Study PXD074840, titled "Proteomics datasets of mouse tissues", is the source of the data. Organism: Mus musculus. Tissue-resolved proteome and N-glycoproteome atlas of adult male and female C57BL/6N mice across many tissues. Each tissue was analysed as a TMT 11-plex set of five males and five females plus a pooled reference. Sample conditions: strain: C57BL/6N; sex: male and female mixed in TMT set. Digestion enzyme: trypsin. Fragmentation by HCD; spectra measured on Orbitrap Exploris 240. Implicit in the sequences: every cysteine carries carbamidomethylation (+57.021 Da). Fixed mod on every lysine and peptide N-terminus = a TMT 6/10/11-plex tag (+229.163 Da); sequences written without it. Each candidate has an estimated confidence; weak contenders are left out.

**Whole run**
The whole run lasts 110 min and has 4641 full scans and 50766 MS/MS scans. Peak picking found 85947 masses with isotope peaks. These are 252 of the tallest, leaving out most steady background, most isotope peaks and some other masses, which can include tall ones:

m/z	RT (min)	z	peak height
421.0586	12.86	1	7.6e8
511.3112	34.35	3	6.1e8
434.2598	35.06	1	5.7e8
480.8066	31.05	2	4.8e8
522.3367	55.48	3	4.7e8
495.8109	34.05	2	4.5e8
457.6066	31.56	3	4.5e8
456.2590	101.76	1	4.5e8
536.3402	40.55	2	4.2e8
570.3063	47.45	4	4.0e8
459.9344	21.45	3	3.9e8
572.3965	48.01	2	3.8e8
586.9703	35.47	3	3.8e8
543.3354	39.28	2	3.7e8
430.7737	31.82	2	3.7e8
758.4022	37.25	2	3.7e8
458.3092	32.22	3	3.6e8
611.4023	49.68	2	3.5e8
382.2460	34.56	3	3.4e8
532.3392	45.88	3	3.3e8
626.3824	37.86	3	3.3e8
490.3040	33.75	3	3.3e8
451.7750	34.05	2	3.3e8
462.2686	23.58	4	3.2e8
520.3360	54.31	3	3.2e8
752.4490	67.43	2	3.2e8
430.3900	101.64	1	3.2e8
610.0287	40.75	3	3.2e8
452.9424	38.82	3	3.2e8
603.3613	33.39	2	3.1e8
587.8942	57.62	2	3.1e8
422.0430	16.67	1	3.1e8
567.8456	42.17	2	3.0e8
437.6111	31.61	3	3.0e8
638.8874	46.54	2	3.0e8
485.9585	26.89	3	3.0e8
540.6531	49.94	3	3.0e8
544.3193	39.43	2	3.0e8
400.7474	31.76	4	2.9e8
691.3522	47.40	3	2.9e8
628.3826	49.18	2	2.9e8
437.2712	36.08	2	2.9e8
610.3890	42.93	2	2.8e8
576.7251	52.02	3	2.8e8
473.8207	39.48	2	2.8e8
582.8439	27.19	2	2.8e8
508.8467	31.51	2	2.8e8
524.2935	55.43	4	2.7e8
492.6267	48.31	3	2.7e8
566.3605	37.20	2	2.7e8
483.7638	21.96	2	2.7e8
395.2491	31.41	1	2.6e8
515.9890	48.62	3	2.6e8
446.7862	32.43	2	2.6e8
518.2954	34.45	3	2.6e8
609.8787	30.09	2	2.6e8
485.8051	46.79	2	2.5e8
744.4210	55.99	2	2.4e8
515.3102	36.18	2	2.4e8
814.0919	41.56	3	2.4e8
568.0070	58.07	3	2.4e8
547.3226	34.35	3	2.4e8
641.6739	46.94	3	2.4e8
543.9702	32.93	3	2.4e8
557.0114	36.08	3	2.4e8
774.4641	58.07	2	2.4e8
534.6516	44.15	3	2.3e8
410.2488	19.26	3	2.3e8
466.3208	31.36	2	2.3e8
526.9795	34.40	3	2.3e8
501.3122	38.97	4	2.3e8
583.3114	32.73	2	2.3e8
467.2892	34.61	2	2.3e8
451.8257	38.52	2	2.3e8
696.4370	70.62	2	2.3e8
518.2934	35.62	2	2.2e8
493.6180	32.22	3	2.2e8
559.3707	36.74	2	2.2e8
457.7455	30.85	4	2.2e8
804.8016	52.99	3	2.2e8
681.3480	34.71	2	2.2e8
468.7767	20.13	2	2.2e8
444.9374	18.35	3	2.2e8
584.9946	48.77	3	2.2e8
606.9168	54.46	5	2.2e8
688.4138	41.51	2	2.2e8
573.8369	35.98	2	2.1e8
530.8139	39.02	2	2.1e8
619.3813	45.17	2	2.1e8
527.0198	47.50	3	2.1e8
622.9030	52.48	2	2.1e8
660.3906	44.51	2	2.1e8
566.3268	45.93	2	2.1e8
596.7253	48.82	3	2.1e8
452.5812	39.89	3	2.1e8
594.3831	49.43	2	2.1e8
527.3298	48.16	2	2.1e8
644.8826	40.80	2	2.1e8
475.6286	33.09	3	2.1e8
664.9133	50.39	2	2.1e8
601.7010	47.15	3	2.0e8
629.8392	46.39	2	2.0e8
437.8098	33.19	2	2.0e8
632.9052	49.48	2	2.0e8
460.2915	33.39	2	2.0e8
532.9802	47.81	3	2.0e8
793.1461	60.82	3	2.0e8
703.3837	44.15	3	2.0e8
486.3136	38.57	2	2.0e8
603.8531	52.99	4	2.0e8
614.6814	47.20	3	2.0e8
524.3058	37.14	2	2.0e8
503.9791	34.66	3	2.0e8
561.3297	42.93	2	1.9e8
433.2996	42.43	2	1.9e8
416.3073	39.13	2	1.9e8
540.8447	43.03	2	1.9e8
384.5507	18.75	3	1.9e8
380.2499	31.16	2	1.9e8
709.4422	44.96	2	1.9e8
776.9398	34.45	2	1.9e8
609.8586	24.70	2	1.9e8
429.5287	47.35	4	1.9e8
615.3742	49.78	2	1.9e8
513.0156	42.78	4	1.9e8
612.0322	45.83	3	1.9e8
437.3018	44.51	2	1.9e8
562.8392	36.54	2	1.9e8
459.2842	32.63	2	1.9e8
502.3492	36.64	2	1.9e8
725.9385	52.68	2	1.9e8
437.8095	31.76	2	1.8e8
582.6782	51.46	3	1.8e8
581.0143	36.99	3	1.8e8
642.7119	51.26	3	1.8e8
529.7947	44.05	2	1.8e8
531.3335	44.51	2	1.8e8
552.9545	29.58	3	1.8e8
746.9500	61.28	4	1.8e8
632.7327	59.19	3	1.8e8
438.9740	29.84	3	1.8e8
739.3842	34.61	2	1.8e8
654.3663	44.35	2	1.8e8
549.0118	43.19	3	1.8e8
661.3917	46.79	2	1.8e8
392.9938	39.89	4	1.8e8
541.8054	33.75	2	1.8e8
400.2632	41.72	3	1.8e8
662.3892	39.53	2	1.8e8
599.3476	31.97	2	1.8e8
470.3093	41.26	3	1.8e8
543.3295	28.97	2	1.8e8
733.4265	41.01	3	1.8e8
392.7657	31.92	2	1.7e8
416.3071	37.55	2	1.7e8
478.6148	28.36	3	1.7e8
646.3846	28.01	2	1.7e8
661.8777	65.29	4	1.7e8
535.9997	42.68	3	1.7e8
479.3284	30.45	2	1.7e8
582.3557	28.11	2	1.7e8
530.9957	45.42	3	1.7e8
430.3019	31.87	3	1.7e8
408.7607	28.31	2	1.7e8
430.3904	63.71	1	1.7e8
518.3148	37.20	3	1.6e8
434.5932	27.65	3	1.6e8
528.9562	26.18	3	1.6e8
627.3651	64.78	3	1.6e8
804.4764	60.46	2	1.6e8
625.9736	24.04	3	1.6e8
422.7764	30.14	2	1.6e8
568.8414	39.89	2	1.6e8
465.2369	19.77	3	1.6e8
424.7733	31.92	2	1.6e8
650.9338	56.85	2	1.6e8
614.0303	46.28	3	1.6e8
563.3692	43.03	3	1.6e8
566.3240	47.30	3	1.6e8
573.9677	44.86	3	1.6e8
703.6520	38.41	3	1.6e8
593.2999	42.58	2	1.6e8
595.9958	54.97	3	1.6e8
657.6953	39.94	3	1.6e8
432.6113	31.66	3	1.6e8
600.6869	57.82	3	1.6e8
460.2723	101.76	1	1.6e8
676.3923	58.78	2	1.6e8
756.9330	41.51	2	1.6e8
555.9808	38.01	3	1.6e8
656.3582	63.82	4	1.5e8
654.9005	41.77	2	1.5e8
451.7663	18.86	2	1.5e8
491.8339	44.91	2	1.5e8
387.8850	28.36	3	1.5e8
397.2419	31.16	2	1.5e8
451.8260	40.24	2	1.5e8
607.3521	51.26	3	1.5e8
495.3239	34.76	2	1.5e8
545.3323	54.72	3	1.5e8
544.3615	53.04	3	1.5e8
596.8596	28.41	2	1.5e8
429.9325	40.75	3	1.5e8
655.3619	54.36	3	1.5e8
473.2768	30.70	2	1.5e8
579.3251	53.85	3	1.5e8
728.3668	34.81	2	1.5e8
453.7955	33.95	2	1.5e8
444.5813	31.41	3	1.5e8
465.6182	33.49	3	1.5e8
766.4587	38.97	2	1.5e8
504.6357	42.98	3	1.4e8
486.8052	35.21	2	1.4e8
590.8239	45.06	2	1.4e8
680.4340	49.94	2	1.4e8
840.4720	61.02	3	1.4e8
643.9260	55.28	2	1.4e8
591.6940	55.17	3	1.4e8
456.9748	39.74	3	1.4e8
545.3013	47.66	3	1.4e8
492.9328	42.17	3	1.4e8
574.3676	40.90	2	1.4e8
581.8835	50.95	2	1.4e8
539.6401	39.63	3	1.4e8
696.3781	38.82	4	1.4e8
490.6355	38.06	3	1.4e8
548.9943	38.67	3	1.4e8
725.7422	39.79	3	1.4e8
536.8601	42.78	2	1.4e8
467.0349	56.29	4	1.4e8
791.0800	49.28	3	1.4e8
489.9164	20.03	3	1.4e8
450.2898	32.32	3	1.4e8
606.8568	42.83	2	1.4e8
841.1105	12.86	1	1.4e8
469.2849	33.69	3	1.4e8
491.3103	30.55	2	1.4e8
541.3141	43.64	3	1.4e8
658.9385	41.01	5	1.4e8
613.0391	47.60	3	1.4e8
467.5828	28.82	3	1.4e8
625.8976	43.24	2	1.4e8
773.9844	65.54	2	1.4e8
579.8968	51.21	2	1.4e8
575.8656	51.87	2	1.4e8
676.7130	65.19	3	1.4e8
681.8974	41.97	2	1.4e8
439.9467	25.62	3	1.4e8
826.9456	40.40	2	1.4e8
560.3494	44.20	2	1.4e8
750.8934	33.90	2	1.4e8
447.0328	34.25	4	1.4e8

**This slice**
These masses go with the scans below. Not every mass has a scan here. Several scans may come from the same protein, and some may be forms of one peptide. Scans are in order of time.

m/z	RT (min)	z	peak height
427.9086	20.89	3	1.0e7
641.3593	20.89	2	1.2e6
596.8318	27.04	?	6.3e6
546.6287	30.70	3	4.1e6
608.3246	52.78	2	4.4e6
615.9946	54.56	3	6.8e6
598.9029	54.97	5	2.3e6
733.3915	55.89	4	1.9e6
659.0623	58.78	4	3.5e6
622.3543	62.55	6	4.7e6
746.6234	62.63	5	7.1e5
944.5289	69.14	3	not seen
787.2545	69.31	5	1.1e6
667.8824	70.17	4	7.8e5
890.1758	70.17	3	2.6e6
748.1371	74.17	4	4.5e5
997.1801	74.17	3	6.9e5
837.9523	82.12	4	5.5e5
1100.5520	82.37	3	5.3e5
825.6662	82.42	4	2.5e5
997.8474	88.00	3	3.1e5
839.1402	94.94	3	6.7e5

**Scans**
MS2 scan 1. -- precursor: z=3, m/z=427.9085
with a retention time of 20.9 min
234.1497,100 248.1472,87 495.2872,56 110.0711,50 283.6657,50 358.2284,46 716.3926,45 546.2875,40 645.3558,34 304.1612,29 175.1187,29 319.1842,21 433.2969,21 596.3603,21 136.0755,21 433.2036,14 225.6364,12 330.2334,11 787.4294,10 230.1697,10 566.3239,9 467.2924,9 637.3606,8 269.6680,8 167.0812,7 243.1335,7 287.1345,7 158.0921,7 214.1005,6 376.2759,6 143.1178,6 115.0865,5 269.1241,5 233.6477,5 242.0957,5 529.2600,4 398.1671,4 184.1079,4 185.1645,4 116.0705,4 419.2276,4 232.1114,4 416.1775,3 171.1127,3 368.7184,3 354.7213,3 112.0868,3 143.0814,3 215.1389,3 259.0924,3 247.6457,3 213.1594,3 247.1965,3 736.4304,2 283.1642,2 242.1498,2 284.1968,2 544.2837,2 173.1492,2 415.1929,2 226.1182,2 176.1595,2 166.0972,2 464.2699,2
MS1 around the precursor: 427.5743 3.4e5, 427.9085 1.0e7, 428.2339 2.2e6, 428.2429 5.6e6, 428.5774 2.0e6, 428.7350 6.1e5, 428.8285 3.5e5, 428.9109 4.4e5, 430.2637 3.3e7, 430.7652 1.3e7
Proposed peptides: {"QHAAVLEER": 0.99}
Assignments: 110.0711 imm(H); 112.0868 imm(R-NH3); 115.0865 int AA-CO; 143.0814 int AA; 143.1178 int AV-CO; 158.0921 y1-NH3; 171.1127 int AV; 175.1187 y1; 185.1645 int VL-CO; 213.1594 int VL; 215.1389 int LE-CO; 230.1697 whole tag; 242.1498 int AAV; 243.1335 int LE; 248.1472 b2²⁺; 259.0924 int EE; 283.6657 b3²⁺; 284.1968 int AVL; 287.1345 y2-NH3; 304.1612 y2; 319.1842 b4²⁺; 330.2334 a1; 358.2284 b1; 368.7184 b5²⁺; 415.1929 y3-H2O; 416.1775 y3-NH3; 433.2036 y3; 467.2924 a2; 495.2872 b2; 529.2600 y4-NH3; 546.2875 y4; 566.3239 b3; 637.3606 b4; 645.3558 y5; 716.3926 y6; 736.4304 b5; 787.4294 y7

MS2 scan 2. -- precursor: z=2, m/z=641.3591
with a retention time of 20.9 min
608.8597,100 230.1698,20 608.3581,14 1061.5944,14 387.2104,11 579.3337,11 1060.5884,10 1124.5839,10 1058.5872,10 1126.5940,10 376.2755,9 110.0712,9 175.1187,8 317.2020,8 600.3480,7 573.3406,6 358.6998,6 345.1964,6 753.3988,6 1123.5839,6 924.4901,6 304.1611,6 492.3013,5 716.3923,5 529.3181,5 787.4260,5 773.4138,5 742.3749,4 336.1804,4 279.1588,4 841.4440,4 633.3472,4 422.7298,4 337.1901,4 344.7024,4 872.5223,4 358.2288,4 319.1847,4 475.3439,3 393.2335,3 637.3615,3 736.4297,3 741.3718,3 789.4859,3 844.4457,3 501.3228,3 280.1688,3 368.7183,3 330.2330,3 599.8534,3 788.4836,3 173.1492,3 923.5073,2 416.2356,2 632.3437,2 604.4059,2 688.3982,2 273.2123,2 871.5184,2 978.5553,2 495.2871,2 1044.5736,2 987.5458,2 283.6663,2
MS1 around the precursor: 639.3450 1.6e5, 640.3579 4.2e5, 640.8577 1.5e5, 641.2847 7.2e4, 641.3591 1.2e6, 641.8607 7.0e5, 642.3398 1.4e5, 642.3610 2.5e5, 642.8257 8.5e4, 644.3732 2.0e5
Same neutral mass as scan 1, at another charge and at about the same time. Recurring here: scan 1's b4, b4²⁺, b5, b5²⁺, y1, y2, y6 and y7.
Proposed peptides: {"QHAAVLEER": 0.99}
Assignments: 110.0712 imm(H); 175.1187 y1; 230.1698 whole tag; 304.1611 y2; 319.1847 b4²⁺; 330.2330 a1; 358.2288 b1; 358.6998 y6²⁺; 368.7183 b5²⁺; 495.2871 b2; 637.3615 b4; 716.3923 y6; 736.4297 b5; 787.4260 y7; 924.4901 y8; 978.5553 b7

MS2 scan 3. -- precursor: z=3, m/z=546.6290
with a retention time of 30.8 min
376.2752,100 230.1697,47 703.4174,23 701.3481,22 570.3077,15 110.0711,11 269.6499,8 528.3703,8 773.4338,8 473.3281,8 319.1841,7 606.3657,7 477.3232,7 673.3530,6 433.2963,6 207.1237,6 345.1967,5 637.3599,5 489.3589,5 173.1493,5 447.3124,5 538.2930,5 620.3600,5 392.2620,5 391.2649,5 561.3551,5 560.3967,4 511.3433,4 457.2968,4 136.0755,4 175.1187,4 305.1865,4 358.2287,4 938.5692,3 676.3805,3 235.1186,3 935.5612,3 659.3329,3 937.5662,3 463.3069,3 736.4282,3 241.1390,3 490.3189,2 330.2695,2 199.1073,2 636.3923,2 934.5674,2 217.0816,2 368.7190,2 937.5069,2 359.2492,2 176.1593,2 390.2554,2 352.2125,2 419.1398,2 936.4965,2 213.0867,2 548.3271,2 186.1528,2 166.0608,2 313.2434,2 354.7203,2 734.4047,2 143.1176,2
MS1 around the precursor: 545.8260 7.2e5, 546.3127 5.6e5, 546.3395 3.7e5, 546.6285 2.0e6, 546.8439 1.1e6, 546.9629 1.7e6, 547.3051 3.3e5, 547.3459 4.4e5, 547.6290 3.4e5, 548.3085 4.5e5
Proposed peptides: {"DPAGMPHPETK": 0.99}
Assignments: 110.0711 imm(H); 207.1237 int PH-CO; 230.1697 whole tag; 235.1186 int PH; 345.1967 b1; 352.2125 y4²⁺; 359.2492 y1-NH3; 376.2752 y1; 477.3232 y2; 570.3077 b4; 606.3657 y3; 673.3530 a5; 701.3481 b5; 703.4174 y4

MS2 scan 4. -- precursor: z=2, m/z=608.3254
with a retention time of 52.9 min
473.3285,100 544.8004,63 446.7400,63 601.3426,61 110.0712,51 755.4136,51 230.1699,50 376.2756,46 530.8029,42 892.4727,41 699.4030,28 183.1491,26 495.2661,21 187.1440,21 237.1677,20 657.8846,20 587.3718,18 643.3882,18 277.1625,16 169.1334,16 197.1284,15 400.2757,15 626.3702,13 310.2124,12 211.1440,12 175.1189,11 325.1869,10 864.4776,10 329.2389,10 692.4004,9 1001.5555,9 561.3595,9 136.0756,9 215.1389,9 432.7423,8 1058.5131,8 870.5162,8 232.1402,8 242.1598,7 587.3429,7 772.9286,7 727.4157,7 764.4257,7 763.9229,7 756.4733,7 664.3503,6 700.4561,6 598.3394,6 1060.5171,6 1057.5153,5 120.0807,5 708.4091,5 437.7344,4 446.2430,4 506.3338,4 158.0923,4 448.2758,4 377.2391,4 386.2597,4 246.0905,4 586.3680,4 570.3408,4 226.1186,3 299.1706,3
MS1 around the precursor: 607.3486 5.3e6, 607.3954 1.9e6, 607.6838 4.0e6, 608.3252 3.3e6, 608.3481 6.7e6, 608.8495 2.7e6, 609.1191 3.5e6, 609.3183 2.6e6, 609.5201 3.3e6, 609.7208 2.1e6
Proposed peptides: {"FALMYEGR": 0.90}
Assignments: 120.0807 imm(F); 136.0756 imm(Y); 158.0923 y1-NH3; 175.1189 y1; 230.1699 whole tag; 232.1402 y2; 377.2391 b1; 448.2758 b2; 561.3595 b3; 692.4004 b4

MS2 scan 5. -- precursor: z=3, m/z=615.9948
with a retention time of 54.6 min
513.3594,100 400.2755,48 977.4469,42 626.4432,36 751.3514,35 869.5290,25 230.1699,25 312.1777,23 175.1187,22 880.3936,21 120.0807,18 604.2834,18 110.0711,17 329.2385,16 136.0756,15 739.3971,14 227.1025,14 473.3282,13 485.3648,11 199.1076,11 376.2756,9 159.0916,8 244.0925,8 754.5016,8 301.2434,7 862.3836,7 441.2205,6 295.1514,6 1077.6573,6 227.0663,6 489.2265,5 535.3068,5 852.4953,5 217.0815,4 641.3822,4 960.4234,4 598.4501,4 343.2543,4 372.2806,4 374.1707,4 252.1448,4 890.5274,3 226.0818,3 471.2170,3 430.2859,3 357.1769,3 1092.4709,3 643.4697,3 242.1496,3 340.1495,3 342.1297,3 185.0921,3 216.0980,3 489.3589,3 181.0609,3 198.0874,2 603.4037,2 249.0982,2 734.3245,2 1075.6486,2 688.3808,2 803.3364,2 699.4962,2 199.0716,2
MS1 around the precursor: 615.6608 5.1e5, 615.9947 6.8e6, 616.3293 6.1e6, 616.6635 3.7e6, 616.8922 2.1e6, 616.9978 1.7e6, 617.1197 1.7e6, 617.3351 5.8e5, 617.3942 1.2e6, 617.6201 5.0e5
Proposed peptides: {"VALLQDPEFYEHR": 0.99}
Assignments: 110.0711 imm(H); 120.0807 imm(F); 136.0756 imm(Y); 175.1187 y1; 199.1076 int PE-CO; 216.0980 int QD-CO; 227.1025 int PE; 230.1699 whole tag; 242.1496 int LQ; 244.0925 int QD; 295.1514 y2-NH3; 301.2434 a1; 312.1777 y2; 329.2385 b1; 342.1297 int DPE; 357.1769 int LQD; 372.2806 a2; 374.1707 int PEF; 400.2755 b2; 441.2205 y3; 485.3648 a3; 489.2265 y7²⁺; 513.3594 b3; 598.4501 a4; 604.2834 y4; 626.4432 b4; 734.3245 y5-NH3; 751.3514 y5; 754.5016 b5; 803.3364 int PEFYEH; 852.4953 b6-NH3; 862.3836 y6-H2O; 869.5290 b6; 880.3936 y6; 960.4234 y7-NH3; 977.4469 y7; 1092.4709 y8

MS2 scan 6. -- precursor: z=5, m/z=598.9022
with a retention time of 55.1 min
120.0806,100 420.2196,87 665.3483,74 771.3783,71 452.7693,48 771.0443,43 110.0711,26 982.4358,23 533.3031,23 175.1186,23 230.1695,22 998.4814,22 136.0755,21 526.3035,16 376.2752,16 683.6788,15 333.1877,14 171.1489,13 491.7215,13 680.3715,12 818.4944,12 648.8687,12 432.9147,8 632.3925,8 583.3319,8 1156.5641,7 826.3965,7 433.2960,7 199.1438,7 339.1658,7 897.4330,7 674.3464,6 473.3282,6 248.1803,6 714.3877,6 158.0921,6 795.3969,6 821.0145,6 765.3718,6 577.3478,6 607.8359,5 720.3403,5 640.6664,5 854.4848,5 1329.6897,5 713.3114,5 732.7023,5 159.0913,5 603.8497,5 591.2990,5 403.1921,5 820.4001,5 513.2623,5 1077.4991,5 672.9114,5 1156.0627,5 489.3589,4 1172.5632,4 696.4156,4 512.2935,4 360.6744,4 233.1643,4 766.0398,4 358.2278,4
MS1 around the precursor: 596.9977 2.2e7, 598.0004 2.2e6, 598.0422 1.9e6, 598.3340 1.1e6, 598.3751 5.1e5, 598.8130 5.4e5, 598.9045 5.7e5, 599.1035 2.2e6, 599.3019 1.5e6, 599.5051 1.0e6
Proposed peptides: {"KAMDFYDPARHEEFDFISGTR": 0.99}
Assignments: 110.0711 imm(H); 120.0806 imm(F); 136.0755 imm(Y); 158.0921 y1-NH3; 175.1186 y1; 230.1695 whole tag; 333.1877 y3; 403.1921 y4-NH3; 420.2196 y4; 452.7693 b4²⁺; 526.3035 b5²⁺; 533.3031 y5; 591.2990 int PARHE; 607.8359 b6²⁺; 640.6664 b12³⁺; 665.3483 b7²⁺; 680.3715 y6; 683.6788 b13³⁺; 720.3403 int PARHEE; 732.7023 b14³⁺; 771.0443 b15³⁺; 771.3783 b15³⁺ iso1; 795.3969 y7; 1156.0627 b15²⁺; 1156.5641 b15²⁺ iso1; 1329.6897 b7

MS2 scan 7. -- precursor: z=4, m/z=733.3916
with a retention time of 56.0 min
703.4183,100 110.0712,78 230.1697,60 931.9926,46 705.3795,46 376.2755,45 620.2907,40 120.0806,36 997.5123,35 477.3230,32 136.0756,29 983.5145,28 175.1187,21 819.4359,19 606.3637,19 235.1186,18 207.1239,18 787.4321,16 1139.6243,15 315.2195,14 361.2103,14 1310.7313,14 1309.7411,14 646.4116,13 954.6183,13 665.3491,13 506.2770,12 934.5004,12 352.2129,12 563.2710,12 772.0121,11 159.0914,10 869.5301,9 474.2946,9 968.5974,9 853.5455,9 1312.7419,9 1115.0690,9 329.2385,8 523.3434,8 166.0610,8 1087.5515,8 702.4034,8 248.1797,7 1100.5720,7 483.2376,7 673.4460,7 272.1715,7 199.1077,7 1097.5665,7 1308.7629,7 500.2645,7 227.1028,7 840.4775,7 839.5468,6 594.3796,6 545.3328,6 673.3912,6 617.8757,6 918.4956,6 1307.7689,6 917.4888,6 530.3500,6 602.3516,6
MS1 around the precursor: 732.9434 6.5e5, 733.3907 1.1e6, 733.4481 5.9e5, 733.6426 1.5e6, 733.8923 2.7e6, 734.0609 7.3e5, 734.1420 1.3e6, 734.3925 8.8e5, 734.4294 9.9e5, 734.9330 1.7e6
Against scan 3, the neutral mass is about 1292.67 Da heavier. The peaks in common include scan 3's y1, y2, y3, y4 and y4²⁺.
Proposed peptides: {"MIAGANFYIVGRDPAGMPHPETK": 0.99}
Assignments: 110.0712 imm(H); 120.0806 imm(F); 136.0756 imm(Y); 199.1077 int PE-CO; 207.1239 int PH-CO; 227.1028 int PE; 230.1697 whole tag; 235.1186 int PH; 352.2129 y4²⁺; 361.2103 b1; 376.2755 y1; 474.2946 b2; 477.3230 y2; 545.3328 b3; 602.3516 b4; 606.3637 y3; 673.3912 b5; 703.4183 y4; 787.4321 b6; 819.4359 b13²⁺; 840.4775 y5; 917.4888 y15²⁺; 931.9926 b16²⁺; 934.5004 b7; 997.5123 b17²⁺; 1097.5665 b8

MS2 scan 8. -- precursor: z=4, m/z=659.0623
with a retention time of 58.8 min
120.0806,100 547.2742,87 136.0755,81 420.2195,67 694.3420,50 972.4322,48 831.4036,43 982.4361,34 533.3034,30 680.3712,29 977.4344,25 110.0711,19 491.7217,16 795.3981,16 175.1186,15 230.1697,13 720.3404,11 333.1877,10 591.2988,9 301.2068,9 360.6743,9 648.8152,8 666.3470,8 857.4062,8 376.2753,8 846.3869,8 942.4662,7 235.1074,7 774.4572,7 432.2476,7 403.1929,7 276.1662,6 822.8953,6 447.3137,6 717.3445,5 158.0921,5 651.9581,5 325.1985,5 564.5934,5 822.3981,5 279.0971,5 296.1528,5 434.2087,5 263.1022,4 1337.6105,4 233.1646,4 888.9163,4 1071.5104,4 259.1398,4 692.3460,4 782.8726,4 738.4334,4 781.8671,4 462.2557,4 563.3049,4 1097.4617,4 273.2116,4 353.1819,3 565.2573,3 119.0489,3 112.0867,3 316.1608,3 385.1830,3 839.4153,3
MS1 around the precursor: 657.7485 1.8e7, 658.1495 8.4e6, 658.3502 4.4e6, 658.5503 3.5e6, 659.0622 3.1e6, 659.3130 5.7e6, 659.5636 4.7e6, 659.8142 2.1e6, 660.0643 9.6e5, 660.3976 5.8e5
Relative to scan 6, the neutral mass is about 357.25 Da lighter. Recurring here: scan 6's y1, y3, y4, y5, y6 and y7. Shifted by that mass, divided by the ion's charge: scan 6's b7 to 972.4322 (b6 here), b13³⁺ to 564.5934 (b12³⁺ here), b15²⁺ to 977.4344 (b14²⁺ here), b15³⁺ to 651.9581 (b14³⁺ here).
Proposed peptides: {"AMDFYDPARHEEFDFISGTR": 0.99}
Assignments: 110.0711 imm(H); 112.0867 imm(R-NH3); 120.0806 imm(F); 136.0755 imm(Y); 158.0921 y1-NH3; 175.1186 y1; 230.1697 whole tag; 235.1074 int DF-CO; 259.1398 y2-NH3; 263.1022 int DF; 273.2116 a1; 276.1662 y2; 279.0971 int YD; 301.2068 b1; 316.1608 y3-NH3; 325.1985 int PAR; 333.1877 y3; 403.1929 y4-NH3; 420.2195 y4; 432.2476 b2; 462.2557 int PARH; 533.3034 y5; 547.2742 b3; 564.5934 b12³⁺; 591.2988 int PARHE; 648.8152 b9²⁺; 651.9581 b14³⁺; 666.3470 a4; 680.3712 y6; 694.3420 b4; 717.3445 b10²⁺; 720.3404 int PARHEE; 781.8671 b11²⁺; 782.8726 y13²⁺; 795.3981 y7; 822.3981 y14-H2O²⁺; 822.8953 y14-NH3²⁺; 831.4036 y14²⁺; 846.3869 b12²⁺; 857.4062 b5; 888.9163 y15²⁺; 942.4662 y8; 972.4322 b6; 977.4344 b14²⁺; 1071.5104 y9; 1337.6105 y11

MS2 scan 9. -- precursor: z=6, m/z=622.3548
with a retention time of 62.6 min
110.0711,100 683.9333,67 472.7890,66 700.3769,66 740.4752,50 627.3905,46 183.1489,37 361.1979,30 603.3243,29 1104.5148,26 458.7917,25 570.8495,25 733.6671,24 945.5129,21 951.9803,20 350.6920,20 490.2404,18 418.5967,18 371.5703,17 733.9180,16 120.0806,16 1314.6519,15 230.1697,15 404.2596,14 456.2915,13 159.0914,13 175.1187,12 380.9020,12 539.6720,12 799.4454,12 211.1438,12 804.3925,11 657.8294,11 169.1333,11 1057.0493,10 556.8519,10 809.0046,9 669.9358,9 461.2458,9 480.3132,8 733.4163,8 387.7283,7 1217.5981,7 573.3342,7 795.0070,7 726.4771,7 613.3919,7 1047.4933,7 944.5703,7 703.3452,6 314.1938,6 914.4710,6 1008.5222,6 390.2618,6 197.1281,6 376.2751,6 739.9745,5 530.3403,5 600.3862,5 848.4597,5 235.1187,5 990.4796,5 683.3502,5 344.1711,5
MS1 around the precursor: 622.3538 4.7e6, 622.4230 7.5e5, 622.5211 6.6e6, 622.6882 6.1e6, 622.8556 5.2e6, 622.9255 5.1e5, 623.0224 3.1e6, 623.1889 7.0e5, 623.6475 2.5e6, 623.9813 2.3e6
Proposed peptides: {"GYKHPVLLLHPLGGWTKDDDVPLEWR": 0.99}
Assignments: 110.0711 imm(H); 159.0914 imm(W); 169.1333 int PV-CO; 175.1187 y1; 183.1489 int PL-CO; 197.1281 int PV; 211.1438 int PL; 230.1697 whole tag; 235.1187 int HP; 344.1711 y2-NH3; 350.6920 y5²⁺; 361.1979 y2; 380.9020 b6³⁺; 404.2596 b3²⁺; 418.5967 b7³⁺; 456.2915 b8³⁺; 472.7890 b4²⁺; 490.2404 y3; 539.6720 b10³⁺; 570.8495 b6²⁺; 603.3243 y4; 627.3905 b7²⁺; 683.3502 y5-NH3; 683.9333 b8²⁺; 700.3769 y5; 703.3452 int KDDD; 740.4752 b9²⁺; 799.4454 y6; 809.0046 b10²⁺; 914.4710 y7; 944.5703 b4; 951.9803 y14²⁺; 1008.5222 y15²⁺; 1057.0493 y16²⁺

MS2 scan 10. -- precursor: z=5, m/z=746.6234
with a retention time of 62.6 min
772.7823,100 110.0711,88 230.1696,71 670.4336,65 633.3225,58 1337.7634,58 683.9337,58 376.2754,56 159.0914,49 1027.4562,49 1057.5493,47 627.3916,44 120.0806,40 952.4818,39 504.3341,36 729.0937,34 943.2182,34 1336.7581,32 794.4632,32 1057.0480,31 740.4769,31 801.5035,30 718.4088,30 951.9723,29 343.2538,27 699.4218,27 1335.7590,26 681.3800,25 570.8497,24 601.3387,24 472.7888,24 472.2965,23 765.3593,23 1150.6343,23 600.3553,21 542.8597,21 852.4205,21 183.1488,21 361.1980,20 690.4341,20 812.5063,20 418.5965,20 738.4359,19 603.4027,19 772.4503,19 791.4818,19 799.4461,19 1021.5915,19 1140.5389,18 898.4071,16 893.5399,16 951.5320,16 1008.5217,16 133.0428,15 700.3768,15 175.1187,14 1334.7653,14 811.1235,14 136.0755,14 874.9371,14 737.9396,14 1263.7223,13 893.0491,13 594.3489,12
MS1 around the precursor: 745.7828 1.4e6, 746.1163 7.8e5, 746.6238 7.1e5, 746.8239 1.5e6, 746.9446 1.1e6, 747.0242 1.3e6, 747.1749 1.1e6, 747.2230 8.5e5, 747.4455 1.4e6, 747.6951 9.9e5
Same neutral mass as scan 9, in a different charge state and at about the same time. Shared peaks include scan 9's b9²⁺, y1, y2, y5, y6, y14²⁺, y15²⁺ and y16²⁺.
Proposed peptides: {"GYKHPVLLLHPLGGWTKDDDVPLEWR": 0.90}
Assignments: 110.0711 imm(H); 136.0755 imm(Y); 159.0914 imm(W); 175.1187 y1; 230.1696 whole tag; 361.1980 y2; 418.5965 b7³⁺; 472.7888 b4²⁺; 570.8497 b6²⁺; 627.3916 b7²⁺; 683.9337 b8²⁺; 700.3768 y5; 740.4769 b9²⁺; 799.4461 y6; 951.9723 y14²⁺; 952.4818 y14²⁺ iso1; 1008.5217 y15²⁺; 1057.0480 y16²⁺; 1057.5493 y16²⁺ iso1

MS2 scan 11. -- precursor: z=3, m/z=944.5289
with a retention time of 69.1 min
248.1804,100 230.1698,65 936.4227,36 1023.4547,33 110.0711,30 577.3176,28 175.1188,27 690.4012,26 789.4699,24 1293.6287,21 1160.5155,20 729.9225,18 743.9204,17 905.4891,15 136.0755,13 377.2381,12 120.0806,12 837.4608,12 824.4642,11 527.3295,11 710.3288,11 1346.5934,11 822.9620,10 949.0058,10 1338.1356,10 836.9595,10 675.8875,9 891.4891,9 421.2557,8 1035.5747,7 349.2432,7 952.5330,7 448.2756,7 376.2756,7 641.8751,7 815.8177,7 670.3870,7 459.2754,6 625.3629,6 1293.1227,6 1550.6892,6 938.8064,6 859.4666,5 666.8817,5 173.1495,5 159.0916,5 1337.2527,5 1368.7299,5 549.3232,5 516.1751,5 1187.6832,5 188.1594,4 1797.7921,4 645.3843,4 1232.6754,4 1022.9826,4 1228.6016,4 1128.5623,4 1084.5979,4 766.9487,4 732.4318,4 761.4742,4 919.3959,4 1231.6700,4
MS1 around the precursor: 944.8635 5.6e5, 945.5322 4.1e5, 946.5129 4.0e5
Proposed peptides: {"EKEYLQTLHFDTLLDGVVPR": 0.90}
Assignments: 110.0711 imm(H); 120.0806 imm(F); 136.0755 imm(Y); 175.1188 y1; 230.1698 whole tag; 527.3295 y5; 625.3629 b6²⁺; 666.8817 b7-H2O²⁺; 675.8875 b7²⁺; 732.4318 b8²⁺; 1084.5979 y10; 1231.6700 y11; 1232.6754 y11 iso1; 1368.7299 y12

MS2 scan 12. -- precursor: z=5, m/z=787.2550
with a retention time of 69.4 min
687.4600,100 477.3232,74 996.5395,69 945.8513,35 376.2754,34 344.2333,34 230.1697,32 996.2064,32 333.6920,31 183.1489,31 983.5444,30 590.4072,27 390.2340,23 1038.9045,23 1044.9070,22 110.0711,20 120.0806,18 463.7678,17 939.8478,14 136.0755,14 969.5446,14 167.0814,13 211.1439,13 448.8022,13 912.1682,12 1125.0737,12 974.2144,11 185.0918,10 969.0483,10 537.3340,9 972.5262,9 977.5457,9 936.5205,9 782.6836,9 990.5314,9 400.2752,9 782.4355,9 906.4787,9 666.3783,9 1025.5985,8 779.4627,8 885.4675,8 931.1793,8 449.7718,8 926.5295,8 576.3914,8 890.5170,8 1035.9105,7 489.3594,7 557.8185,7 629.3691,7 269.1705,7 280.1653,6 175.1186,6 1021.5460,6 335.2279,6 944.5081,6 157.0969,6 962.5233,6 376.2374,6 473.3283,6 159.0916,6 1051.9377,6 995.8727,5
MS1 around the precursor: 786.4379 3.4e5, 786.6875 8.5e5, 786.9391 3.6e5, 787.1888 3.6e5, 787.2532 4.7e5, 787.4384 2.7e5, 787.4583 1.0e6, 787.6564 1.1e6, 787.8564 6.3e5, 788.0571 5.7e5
Proposed peptides: {"GIHELFVPENKVDQIRAEAETLPSLPITK": 0.99}
Assignments: 110.0711 imm(H); 120.0806 imm(F); 157.0969 int PS-CO; 167.0814 int PS-H2O; 183.1489 int LP-CO; 185.0918 int PS; 211.1439 int LP; 230.1697 whole tag; 269.1705 b3²⁺; 333.6920 b4²⁺; 335.2279 y4-H2O²⁺; 344.2333 y4²⁺; 376.2754 y1; 390.2340 b5²⁺; 400.2752 b2; 463.7678 b6²⁺; 477.3232 y2; 537.3340 b3; 590.4072 y3; 666.3783 b4; 687.4600 y4; 779.4627 b5; 912.1682 b20³⁺; 926.5295 b6; 945.8513 b21³⁺; 969.0483 b13²⁺; 969.5446 b13²⁺ iso1; 983.5444 b22³⁺; 1025.5985 b7; 1044.9070 b24³⁺; 1051.9377 y24³⁺

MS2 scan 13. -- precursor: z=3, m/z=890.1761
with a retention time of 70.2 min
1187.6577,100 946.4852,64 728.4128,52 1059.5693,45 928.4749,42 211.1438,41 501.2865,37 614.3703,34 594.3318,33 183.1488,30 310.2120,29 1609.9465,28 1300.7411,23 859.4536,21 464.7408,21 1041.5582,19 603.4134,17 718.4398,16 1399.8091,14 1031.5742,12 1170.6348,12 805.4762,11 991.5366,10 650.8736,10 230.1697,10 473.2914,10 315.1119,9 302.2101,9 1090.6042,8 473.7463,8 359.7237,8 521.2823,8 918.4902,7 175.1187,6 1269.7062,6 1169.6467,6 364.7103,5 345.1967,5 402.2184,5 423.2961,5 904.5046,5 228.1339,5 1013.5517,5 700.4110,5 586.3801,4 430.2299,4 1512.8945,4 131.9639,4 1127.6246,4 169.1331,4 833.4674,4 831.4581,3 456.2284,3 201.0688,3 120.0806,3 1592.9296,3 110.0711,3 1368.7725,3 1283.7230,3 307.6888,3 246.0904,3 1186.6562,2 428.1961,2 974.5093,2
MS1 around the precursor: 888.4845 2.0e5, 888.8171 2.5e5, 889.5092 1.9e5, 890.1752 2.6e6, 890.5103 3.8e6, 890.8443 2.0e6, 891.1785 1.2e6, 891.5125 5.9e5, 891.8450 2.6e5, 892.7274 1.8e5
Proposed peptides: {"DGVINMSIPIVLPVSADDKAR": 0.99}
Assignments: 175.1187 y1; 183.1488 int IP-CO; 211.1438 int IP; 228.1339 int IN; 230.1697 whole tag; 246.0904 int NM; 302.2101 y3²⁺; 310.2120 int PIV; 345.1967 b1; 359.7237 y4²⁺; 402.2184 b2; 423.2961 int IPIV; 473.2914 a3; 501.2865 b3; 594.3318 y9²⁺; 603.4134 y3; 614.3703 b4; 650.8736 y10²⁺; 700.4110 y11²⁺; 718.4398 y4; 728.4128 b5; 805.4762 y13²⁺; 831.4581 a6; 833.4674 y5; 859.4536 b6; 904.5046 y6; 918.4902 a7; 928.4749 b7-H2O; 946.4852 b7; 974.5093 y7-NH3; 991.5366 y7; 1031.5742 a8; 1041.5582 b8-H2O; 1059.5693 b8; 1090.6042 y8; 1169.6467 y9-H2O; 1170.6348 y9-NH3; 1187.6577 y9; 1269.7062 b10; 1283.7230 y10-NH3; 1300.7411 y10; 1368.7725 b11; 1399.8091 y11; 1512.8945 y12; 1592.9296 y13-NH3; 1609.9465 y13

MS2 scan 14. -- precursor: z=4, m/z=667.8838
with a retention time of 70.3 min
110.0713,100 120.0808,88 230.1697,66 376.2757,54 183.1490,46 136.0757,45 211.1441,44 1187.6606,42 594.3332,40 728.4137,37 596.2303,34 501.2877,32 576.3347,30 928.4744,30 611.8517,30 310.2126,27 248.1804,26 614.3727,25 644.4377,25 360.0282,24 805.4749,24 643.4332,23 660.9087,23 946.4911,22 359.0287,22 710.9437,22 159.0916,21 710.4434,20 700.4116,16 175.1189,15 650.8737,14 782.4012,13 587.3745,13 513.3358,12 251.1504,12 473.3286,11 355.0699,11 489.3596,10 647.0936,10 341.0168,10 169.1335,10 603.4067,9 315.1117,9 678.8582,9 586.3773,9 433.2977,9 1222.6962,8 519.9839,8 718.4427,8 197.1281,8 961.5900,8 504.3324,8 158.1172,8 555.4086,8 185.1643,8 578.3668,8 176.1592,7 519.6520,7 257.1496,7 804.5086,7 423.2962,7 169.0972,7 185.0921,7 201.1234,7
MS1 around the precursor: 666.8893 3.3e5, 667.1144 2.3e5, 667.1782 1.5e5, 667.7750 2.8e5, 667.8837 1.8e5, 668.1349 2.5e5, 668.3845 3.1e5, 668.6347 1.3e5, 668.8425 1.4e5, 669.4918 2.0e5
Same neutral mass as scan 13, in a different charge state and at about the same time. The peaks in common include that scan's b7, y1, y4, y9, y9²⁺, y10²⁺, y11²⁺ and y13²⁺.
Proposed peptides: {"DGVINMSIPIVLPVSADDKAR": 0.99}
Assignments: 175.1189 y1; 230.1697 whole tag; 310.2126 int PIV; 423.2962 int IPIV; 501.2877 b3; 586.3773 a4; 594.3332 y9²⁺; 614.3727 b4; 650.8737 y10²⁺; 700.4116 y11²⁺; 718.4427 y4; 728.4137 b5; 805.4749 y13²⁺; 928.4744 b7-H2O; 946.4911 b7; 1187.6606 y9

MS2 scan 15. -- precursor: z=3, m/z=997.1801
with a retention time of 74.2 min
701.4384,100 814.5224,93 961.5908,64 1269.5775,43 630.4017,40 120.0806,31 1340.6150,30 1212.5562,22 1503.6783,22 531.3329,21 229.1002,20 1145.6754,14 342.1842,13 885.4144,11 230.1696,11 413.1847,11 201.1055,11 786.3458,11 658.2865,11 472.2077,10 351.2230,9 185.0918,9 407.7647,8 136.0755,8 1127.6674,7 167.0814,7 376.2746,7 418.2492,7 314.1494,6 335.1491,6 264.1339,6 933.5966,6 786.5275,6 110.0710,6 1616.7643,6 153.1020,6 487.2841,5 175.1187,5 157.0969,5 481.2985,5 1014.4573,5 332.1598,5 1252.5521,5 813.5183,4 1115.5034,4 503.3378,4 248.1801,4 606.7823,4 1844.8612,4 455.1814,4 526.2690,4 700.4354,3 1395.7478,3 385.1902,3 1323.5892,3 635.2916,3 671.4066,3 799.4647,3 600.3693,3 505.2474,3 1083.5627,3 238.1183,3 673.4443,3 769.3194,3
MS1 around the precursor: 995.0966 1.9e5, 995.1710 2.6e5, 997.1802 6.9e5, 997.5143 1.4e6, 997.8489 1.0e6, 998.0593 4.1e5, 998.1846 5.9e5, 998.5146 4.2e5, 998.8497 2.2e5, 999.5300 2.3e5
Proposed peptides: {"STIVAIFPSPMLYAGPTEVQWHCR": 0.99}
Assignments: 110.0710 imm(H); 120.0806 imm(F); 136.0755 imm(Y); 157.0969 int PS-CO; 167.0814 int PS-H2O; 175.1187 y1; 185.0918 int PS; 201.1055 int PM-CO; 229.1002 int PM; 230.1696 whole tag; 314.1494 int FPS-H2O; 332.1598 int FPS; 335.1491 y2; 342.1842 int PML; 413.1847 int PSPM; 418.2492 b2; 455.1814 y3-NH3; 472.2077 y3; 503.3378 a3; 505.2474 int PMLY; 526.2690 int PSPML; 531.3329 b3; 606.7823 y9²⁺; 630.4017 b4; 635.2916 y10²⁺; 658.2865 y4; 673.4443 a5; 701.4384 b5; 769.3194 y5-NH3; 786.3458 y5; 786.5275 a6; 814.5224 b6; 885.4144 y6; 933.5966 a7; 961.5908 b7; 1014.4573 y7; 1115.5034 y8; 1127.6674 b9-H2O; 1145.6754 b9; 1212.5562 y9; 1252.5521 y10-NH3; 1269.5775 y10; 1323.5892 y11-NH3; 1340.6150 y11; 1503.6783 y12; 1616.7643 y13; 1844.8612 y15

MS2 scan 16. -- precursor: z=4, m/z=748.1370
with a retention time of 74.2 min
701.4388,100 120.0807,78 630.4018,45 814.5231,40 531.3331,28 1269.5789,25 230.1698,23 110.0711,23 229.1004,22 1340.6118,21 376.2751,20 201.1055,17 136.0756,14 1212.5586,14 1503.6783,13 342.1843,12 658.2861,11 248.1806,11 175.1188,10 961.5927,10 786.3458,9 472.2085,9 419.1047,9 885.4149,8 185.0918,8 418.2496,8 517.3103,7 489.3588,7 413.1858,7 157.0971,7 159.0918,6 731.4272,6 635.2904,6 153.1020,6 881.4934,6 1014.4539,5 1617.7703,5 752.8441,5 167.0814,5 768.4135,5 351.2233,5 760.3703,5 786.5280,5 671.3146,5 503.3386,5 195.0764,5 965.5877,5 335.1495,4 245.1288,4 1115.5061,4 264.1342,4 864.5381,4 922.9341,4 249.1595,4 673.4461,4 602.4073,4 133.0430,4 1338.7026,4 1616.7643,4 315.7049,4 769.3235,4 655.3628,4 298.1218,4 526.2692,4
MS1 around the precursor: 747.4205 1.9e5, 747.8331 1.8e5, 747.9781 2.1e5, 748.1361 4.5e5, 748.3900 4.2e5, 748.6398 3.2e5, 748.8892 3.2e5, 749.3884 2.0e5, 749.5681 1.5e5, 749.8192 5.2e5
Same neutral mass as scan 15, in a different charge state and at about the same time. Shared peaks include that scan's y7, y8, y9, y10, y10²⁺, y11, y12 and y13.
Proposed peptides: {"STIVAIFPSPMLYAGPTEVQWHCR": 0.99}
Assignments: 110.0711 imm(H); 120.0807 imm(F); 133.0430 imm(C(cam)); 136.0756 imm(Y); 157.0971 int PS-CO; 159.0918 imm(W); 167.0814 int PS-H2O; 175.1188 y1; 185.0918 int PS; 201.1055 int PM-CO; 229.1004 int PM; 230.1698 whole tag; 245.1288 int FP; 335.1495 y2; 342.1843 int PML; 413.1858 int PSPM; 418.2496 b2; 472.2085 y3; 503.3386 a3; 526.2692 int PSPML; 531.3331 b3; 602.4073 a4; 630.4018 b4; 635.2904 y10²⁺; 658.2861 y4; 673.4461 a5; 701.4388 b5; 769.3235 y5-NH3; 786.3458 y5; 786.5280 a6; 814.5231 b6; 885.4149 y6; 922.9341 y15²⁺; 961.5927 b7; 1014.4539 y7; 1115.5061 y8; 1212.5586 y9; 1269.5789 y10; 1340.6118 y11; 1503.6783 y12; 1616.7643 y13; 1617.7703 y13 iso1

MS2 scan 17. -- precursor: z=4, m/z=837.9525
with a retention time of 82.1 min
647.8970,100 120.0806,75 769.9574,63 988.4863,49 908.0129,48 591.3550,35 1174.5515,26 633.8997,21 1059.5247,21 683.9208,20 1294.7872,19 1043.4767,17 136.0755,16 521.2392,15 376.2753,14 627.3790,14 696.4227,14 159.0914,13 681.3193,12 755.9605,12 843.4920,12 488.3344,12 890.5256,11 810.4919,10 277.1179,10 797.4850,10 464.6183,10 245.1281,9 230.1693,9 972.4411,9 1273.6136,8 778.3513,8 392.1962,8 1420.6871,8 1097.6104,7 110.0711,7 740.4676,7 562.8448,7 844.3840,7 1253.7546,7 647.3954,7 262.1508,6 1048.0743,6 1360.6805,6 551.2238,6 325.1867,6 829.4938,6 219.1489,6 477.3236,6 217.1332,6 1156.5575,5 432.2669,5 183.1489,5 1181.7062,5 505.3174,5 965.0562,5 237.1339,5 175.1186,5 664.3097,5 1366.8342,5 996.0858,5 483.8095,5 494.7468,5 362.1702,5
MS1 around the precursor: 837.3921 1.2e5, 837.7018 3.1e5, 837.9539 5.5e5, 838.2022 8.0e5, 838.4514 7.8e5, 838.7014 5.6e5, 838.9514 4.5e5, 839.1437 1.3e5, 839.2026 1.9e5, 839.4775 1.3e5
Proposed peptides: {"KIHESAGLPFFEIFVDAPLNICESR at M+1": 0.99}
Assignments: 110.0711 imm(H); 120.0806 imm(F); 175.1186 y1; 217.1332 int PF-CO; 230.1693 whole tag; 245.1281 int PF; 262.1508 y2; 277.1179 int FE; 325.1867 int PLN; 362.1702 int FVD; 392.1962 int PFF; 432.2669 b8³⁺; 464.6183 b9³⁺; 483.8095 b4²⁺; 494.7468 y8²⁺; 521.2392 int PFFE; 551.2238 y4; 562.8448 b6²⁺; 591.3550 b7²⁺; 647.8970 b8²⁺; 664.3097 y5; 696.4227 b9²⁺; 769.9574 b10²⁺; 778.3513 y6; 843.4920 b11²⁺; 908.0129 b12²⁺; 988.4863 y8; 1059.5247 y9; 1174.5515 y10; 1181.7062 b7; 1273.6136 y11; 1294.7872 b8; 1420.6871 y12

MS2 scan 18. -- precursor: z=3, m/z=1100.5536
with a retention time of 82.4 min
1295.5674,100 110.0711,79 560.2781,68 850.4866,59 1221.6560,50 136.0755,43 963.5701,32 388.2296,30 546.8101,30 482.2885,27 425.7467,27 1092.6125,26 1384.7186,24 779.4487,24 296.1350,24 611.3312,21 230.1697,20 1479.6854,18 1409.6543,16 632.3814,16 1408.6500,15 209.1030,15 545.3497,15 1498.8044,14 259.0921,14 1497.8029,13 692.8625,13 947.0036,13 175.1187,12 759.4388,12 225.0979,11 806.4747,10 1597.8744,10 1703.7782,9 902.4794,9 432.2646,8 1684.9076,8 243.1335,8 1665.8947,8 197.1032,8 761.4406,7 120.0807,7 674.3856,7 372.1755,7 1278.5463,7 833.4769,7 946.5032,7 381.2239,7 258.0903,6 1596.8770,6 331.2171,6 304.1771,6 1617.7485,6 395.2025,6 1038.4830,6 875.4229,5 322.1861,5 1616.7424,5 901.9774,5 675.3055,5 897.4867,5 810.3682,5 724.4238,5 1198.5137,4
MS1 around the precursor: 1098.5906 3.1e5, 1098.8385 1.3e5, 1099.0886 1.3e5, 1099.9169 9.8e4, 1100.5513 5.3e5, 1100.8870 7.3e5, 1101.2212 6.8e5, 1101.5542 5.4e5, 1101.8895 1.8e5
Proposed peptides: {"TTISFALEEYLVSHAIPCYSLDGDNVR": 0.99}
Assignments: 110.0711 imm(H); 120.0807 imm(F); 136.0755 imm(Y); 175.1187 y1; 197.1032 int SH-CO; 209.1030 int HA; 225.0979 int SH; 230.1697 whole tag; 243.1335 int LE; 258.0903 int PC; 259.0921 int EE; 296.1350 int SHA; 322.1861 int HAI; 331.2171 b1; 372.1755 int LEE; 388.2296 y3; 395.2025 int VSHA; 432.2646 b2; 545.3497 b3; 560.2781 y5; 632.3814 b4; 675.3055 y6; 761.4406 b5-H2O; 779.4487 b5; 850.4866 b6; 875.4229 y8; 901.9774 b14-H2O²⁺; 902.4794 b14-H2O²⁺ iso1; 946.5032 b15²⁺; 947.0036 b15²⁺ iso1; 963.5701 b7; 1038.4830 y9; 1092.6125 b8; 1198.5137 y10; 1221.6560 b9; 1278.5463 y11-NH3; 1295.5674 y11; 1384.7186 b10; 1408.6500 y12; 1409.6543 y12 iso1; 1479.6854 y13; 1497.8029 b11; 1498.8044 b11 iso1; 1596.8770 b12; 1597.8744 b12 iso1; 1616.7424 y14; 1617.7485 y14 iso1; 1665.8947 b13-H2O; 1703.7782 y15

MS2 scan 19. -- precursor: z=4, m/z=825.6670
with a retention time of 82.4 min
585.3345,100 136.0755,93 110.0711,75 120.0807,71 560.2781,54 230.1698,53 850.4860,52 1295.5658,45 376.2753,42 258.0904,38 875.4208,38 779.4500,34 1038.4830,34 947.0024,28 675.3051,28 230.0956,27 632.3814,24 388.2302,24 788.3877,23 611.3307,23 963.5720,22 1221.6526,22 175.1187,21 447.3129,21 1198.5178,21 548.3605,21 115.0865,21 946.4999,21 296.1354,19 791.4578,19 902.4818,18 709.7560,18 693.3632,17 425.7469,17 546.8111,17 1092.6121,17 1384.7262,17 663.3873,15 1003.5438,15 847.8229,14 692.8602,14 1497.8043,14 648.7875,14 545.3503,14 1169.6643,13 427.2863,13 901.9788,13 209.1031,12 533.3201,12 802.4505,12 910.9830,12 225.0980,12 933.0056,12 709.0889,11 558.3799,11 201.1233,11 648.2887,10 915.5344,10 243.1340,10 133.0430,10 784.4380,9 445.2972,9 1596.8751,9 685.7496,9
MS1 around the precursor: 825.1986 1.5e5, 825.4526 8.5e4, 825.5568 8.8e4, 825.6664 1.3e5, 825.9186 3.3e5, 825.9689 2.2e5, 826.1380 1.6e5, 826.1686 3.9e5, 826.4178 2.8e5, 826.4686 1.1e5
Same neutral mass as scan 18, in a different charge state and at about the same time. Recurring here: scan 18's y1, y3, y5, y6, y8, y9, y10 and y11.
Proposed peptides: {"TTISFALEEYLVSHAIPCYSLDGDNVR": 0.99}
Assignments: 110.0711 imm(H); 120.0807 imm(F); 133.0430 imm(C(cam)); 136.0755 imm(Y); 175.1187 y1; 201.1233 int IS; 209.1031 int HA; 225.0980 int SH; 230.0956 int PC-CO; 230.1698 whole tag; 243.1340 int LE; 258.0904 int PC; 296.1354 int SHA; 388.2302 y3; 545.3503 b3; 560.2781 y5; 632.3814 b4; 648.2887 y11²⁺; 648.7875 y11²⁺ iso1; 675.3051 y6; 779.4500 b5; 788.3877 y7; 850.4860 b6; 875.4208 y8; 901.9788 b14-H2O²⁺; 902.4818 b14-H2O²⁺ iso1; 910.9830 b14²⁺; 946.4999 b15²⁺; 947.0024 b15²⁺ iso1; 963.5720 b7; 1038.4830 y9; 1092.6121 b8; 1198.5178 y10; 1221.6526 b9; 1295.5658 y11; 1384.7262 b10; 1497.8043 b11; 1596.8751 b12

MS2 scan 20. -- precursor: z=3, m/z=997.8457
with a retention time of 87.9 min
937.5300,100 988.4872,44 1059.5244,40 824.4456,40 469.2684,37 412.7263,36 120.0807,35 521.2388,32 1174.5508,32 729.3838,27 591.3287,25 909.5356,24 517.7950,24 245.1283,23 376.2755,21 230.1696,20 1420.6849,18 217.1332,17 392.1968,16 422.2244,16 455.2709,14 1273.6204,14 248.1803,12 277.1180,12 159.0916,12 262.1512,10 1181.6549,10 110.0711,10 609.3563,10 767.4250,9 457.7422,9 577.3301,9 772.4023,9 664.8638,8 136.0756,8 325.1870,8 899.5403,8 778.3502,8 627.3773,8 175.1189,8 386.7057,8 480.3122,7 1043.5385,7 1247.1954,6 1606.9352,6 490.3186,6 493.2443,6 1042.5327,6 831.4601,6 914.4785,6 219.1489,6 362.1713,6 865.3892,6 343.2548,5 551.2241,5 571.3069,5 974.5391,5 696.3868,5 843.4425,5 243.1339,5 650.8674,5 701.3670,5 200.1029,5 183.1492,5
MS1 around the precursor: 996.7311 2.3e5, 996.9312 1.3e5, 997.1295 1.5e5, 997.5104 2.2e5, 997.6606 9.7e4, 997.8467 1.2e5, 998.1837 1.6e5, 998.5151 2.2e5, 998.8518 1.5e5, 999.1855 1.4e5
Proposed peptides: {"IHESAGLPFFEIFVDAPLNICESR at M+1": 0.99}
Assignments: 110.0711 imm(H); 120.0807 imm(F); 175.1189 y1; 217.1332 int PF-CO; 230.1696 whole tag; 243.1339 int EI; 245.1283 int PF; 262.1512 y2; 277.1180 int FE; 325.1870 int PLN; 343.2548 b1; 362.1713 int FVD; 392.1968 int PFF; 412.7263 b6²⁺; 469.2684 b7²⁺; 480.3122 b2; 517.7950 b8²⁺; 521.2388 int PFFE; 551.2241 y4; 591.3287 b9²⁺; 609.3563 b3; 664.8638 b10²⁺; 696.3868 b4; 729.3838 b11²⁺; 767.4250 b5; 778.3502 y6; 824.4456 b6; 909.5356 a7; 937.5300 b7; 988.4872 y8; 1059.5244 y9; 1174.5508 y10; 1181.6549 b9; 1273.6204 y11; 1420.6849 y12

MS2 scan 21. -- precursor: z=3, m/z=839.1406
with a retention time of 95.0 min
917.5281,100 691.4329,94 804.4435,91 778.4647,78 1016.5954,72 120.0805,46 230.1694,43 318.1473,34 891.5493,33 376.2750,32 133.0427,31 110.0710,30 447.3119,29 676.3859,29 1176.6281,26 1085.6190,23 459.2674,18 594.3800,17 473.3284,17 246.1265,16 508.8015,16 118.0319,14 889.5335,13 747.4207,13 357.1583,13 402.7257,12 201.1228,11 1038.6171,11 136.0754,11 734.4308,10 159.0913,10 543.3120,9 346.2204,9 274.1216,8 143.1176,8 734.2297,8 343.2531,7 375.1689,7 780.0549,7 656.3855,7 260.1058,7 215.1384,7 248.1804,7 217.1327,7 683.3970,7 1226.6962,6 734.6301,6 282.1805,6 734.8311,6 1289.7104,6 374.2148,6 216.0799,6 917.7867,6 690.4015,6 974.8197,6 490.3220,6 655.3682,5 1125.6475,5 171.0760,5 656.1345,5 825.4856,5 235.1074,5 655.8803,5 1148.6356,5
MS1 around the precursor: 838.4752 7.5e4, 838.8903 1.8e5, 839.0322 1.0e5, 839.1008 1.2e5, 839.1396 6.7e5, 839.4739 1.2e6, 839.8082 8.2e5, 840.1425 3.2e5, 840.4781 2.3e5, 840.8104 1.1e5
Proposed peptides: {"LFADAGLVCITSFISPFAK": 0.99}
Assignments: 120.0805 imm(F); 133.0427 imm(C(cam)); 201.1228 int IS; 215.1384 int IT; 230.1694 whole tag; 235.1074 int SF; 246.1265 int CI-CO; 260.1058 int VC; 274.1216 int CI; 343.2531 b1; 346.2204 y4²⁺; 357.1583 int CIT-H2O; 375.1689 int CIT; 376.2750 y1; 447.3119 y2; 490.3220 b2; 594.3800 y3; 676.3859 b4; 691.4329 y4; 747.4207 b5; 778.4647 y5; 804.4435 b6; 889.5335 a7; 891.5493 y6; 917.5281 b7; 1016.5954 b8; 1038.6171 y7; 1125.6475 y8; 1148.6356 a9; 1176.6281 b9; 1226.6962 y9; 1289.7104 b10

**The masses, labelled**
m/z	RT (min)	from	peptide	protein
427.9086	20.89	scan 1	QHAAVLEER	Papss2
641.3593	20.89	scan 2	QHAAVLEER	Papss2
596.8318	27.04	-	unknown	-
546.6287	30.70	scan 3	DPAGMPHPETK	Papss2
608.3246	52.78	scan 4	FALMYEGR	Papss2
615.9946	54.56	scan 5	VALLQDPEFYEHR	Papss2
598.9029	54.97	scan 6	KAMDFYDPARHEEFDFISGTR	Papss2
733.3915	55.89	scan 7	MIAGANFYIVGRDPAGMPHPETK	Papss2
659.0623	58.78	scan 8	AMDFYDPARHEEFDFISGTR	Papss2
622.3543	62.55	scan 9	GYKHPVLLLHPLGGWTKDDDVPLEWR	Papss2
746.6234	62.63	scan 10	GYKHPVLLLHPLGGWTKDDDVPLEWR	Papss2
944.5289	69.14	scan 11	EKEYLQTLHFDTLLDGVVPR	Papss2
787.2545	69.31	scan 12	GIHELFVPENKVDQIRAEAETLPSLPITK	Papss2
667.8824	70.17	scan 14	DGVINMSIPIVLPVSADDKAR	Papss2
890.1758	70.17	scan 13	DGVINMSIPIVLPVSADDKAR	Papss2
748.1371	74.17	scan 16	STIVAIFPSPMLYAGPTEVQWHCR	Papss2
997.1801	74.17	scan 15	STIVAIFPSPMLYAGPTEVQWHCR	Papss2
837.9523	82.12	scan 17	KIHESAGLPFFEIFVDAPLNICESR at M+1	Papss2
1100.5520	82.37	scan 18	TTISFALEEYLVSHAIPCYSLDGDNVR	Papss2
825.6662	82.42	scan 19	TTISFALEEYLVSHAIPCYSLDGDNVR	Papss2
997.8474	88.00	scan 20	IHESAGLPFFEIFVDAPLNICESR at M+1	Papss2
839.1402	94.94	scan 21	LFADAGLVCITSFISPFAK	Papss2

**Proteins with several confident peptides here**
- Scans 1, 2, 3, 4, 5, 6, 7, 8, 9, 10, 11, 12, 13, 14, 15, 16, 17, 18, 19, 20 and 21: 16 peptides of Bifunctional 3'-phosphoadenosine 5'-phosphosulfate synthase 2 (Papss2, O88428). These scans cover residues 57-83, 110-128, 135-159, 224-252, 275-315, 322-329, 331-343, 439-464, 467-475, 481-504, 507-529 and 566-586 of its 621 residues.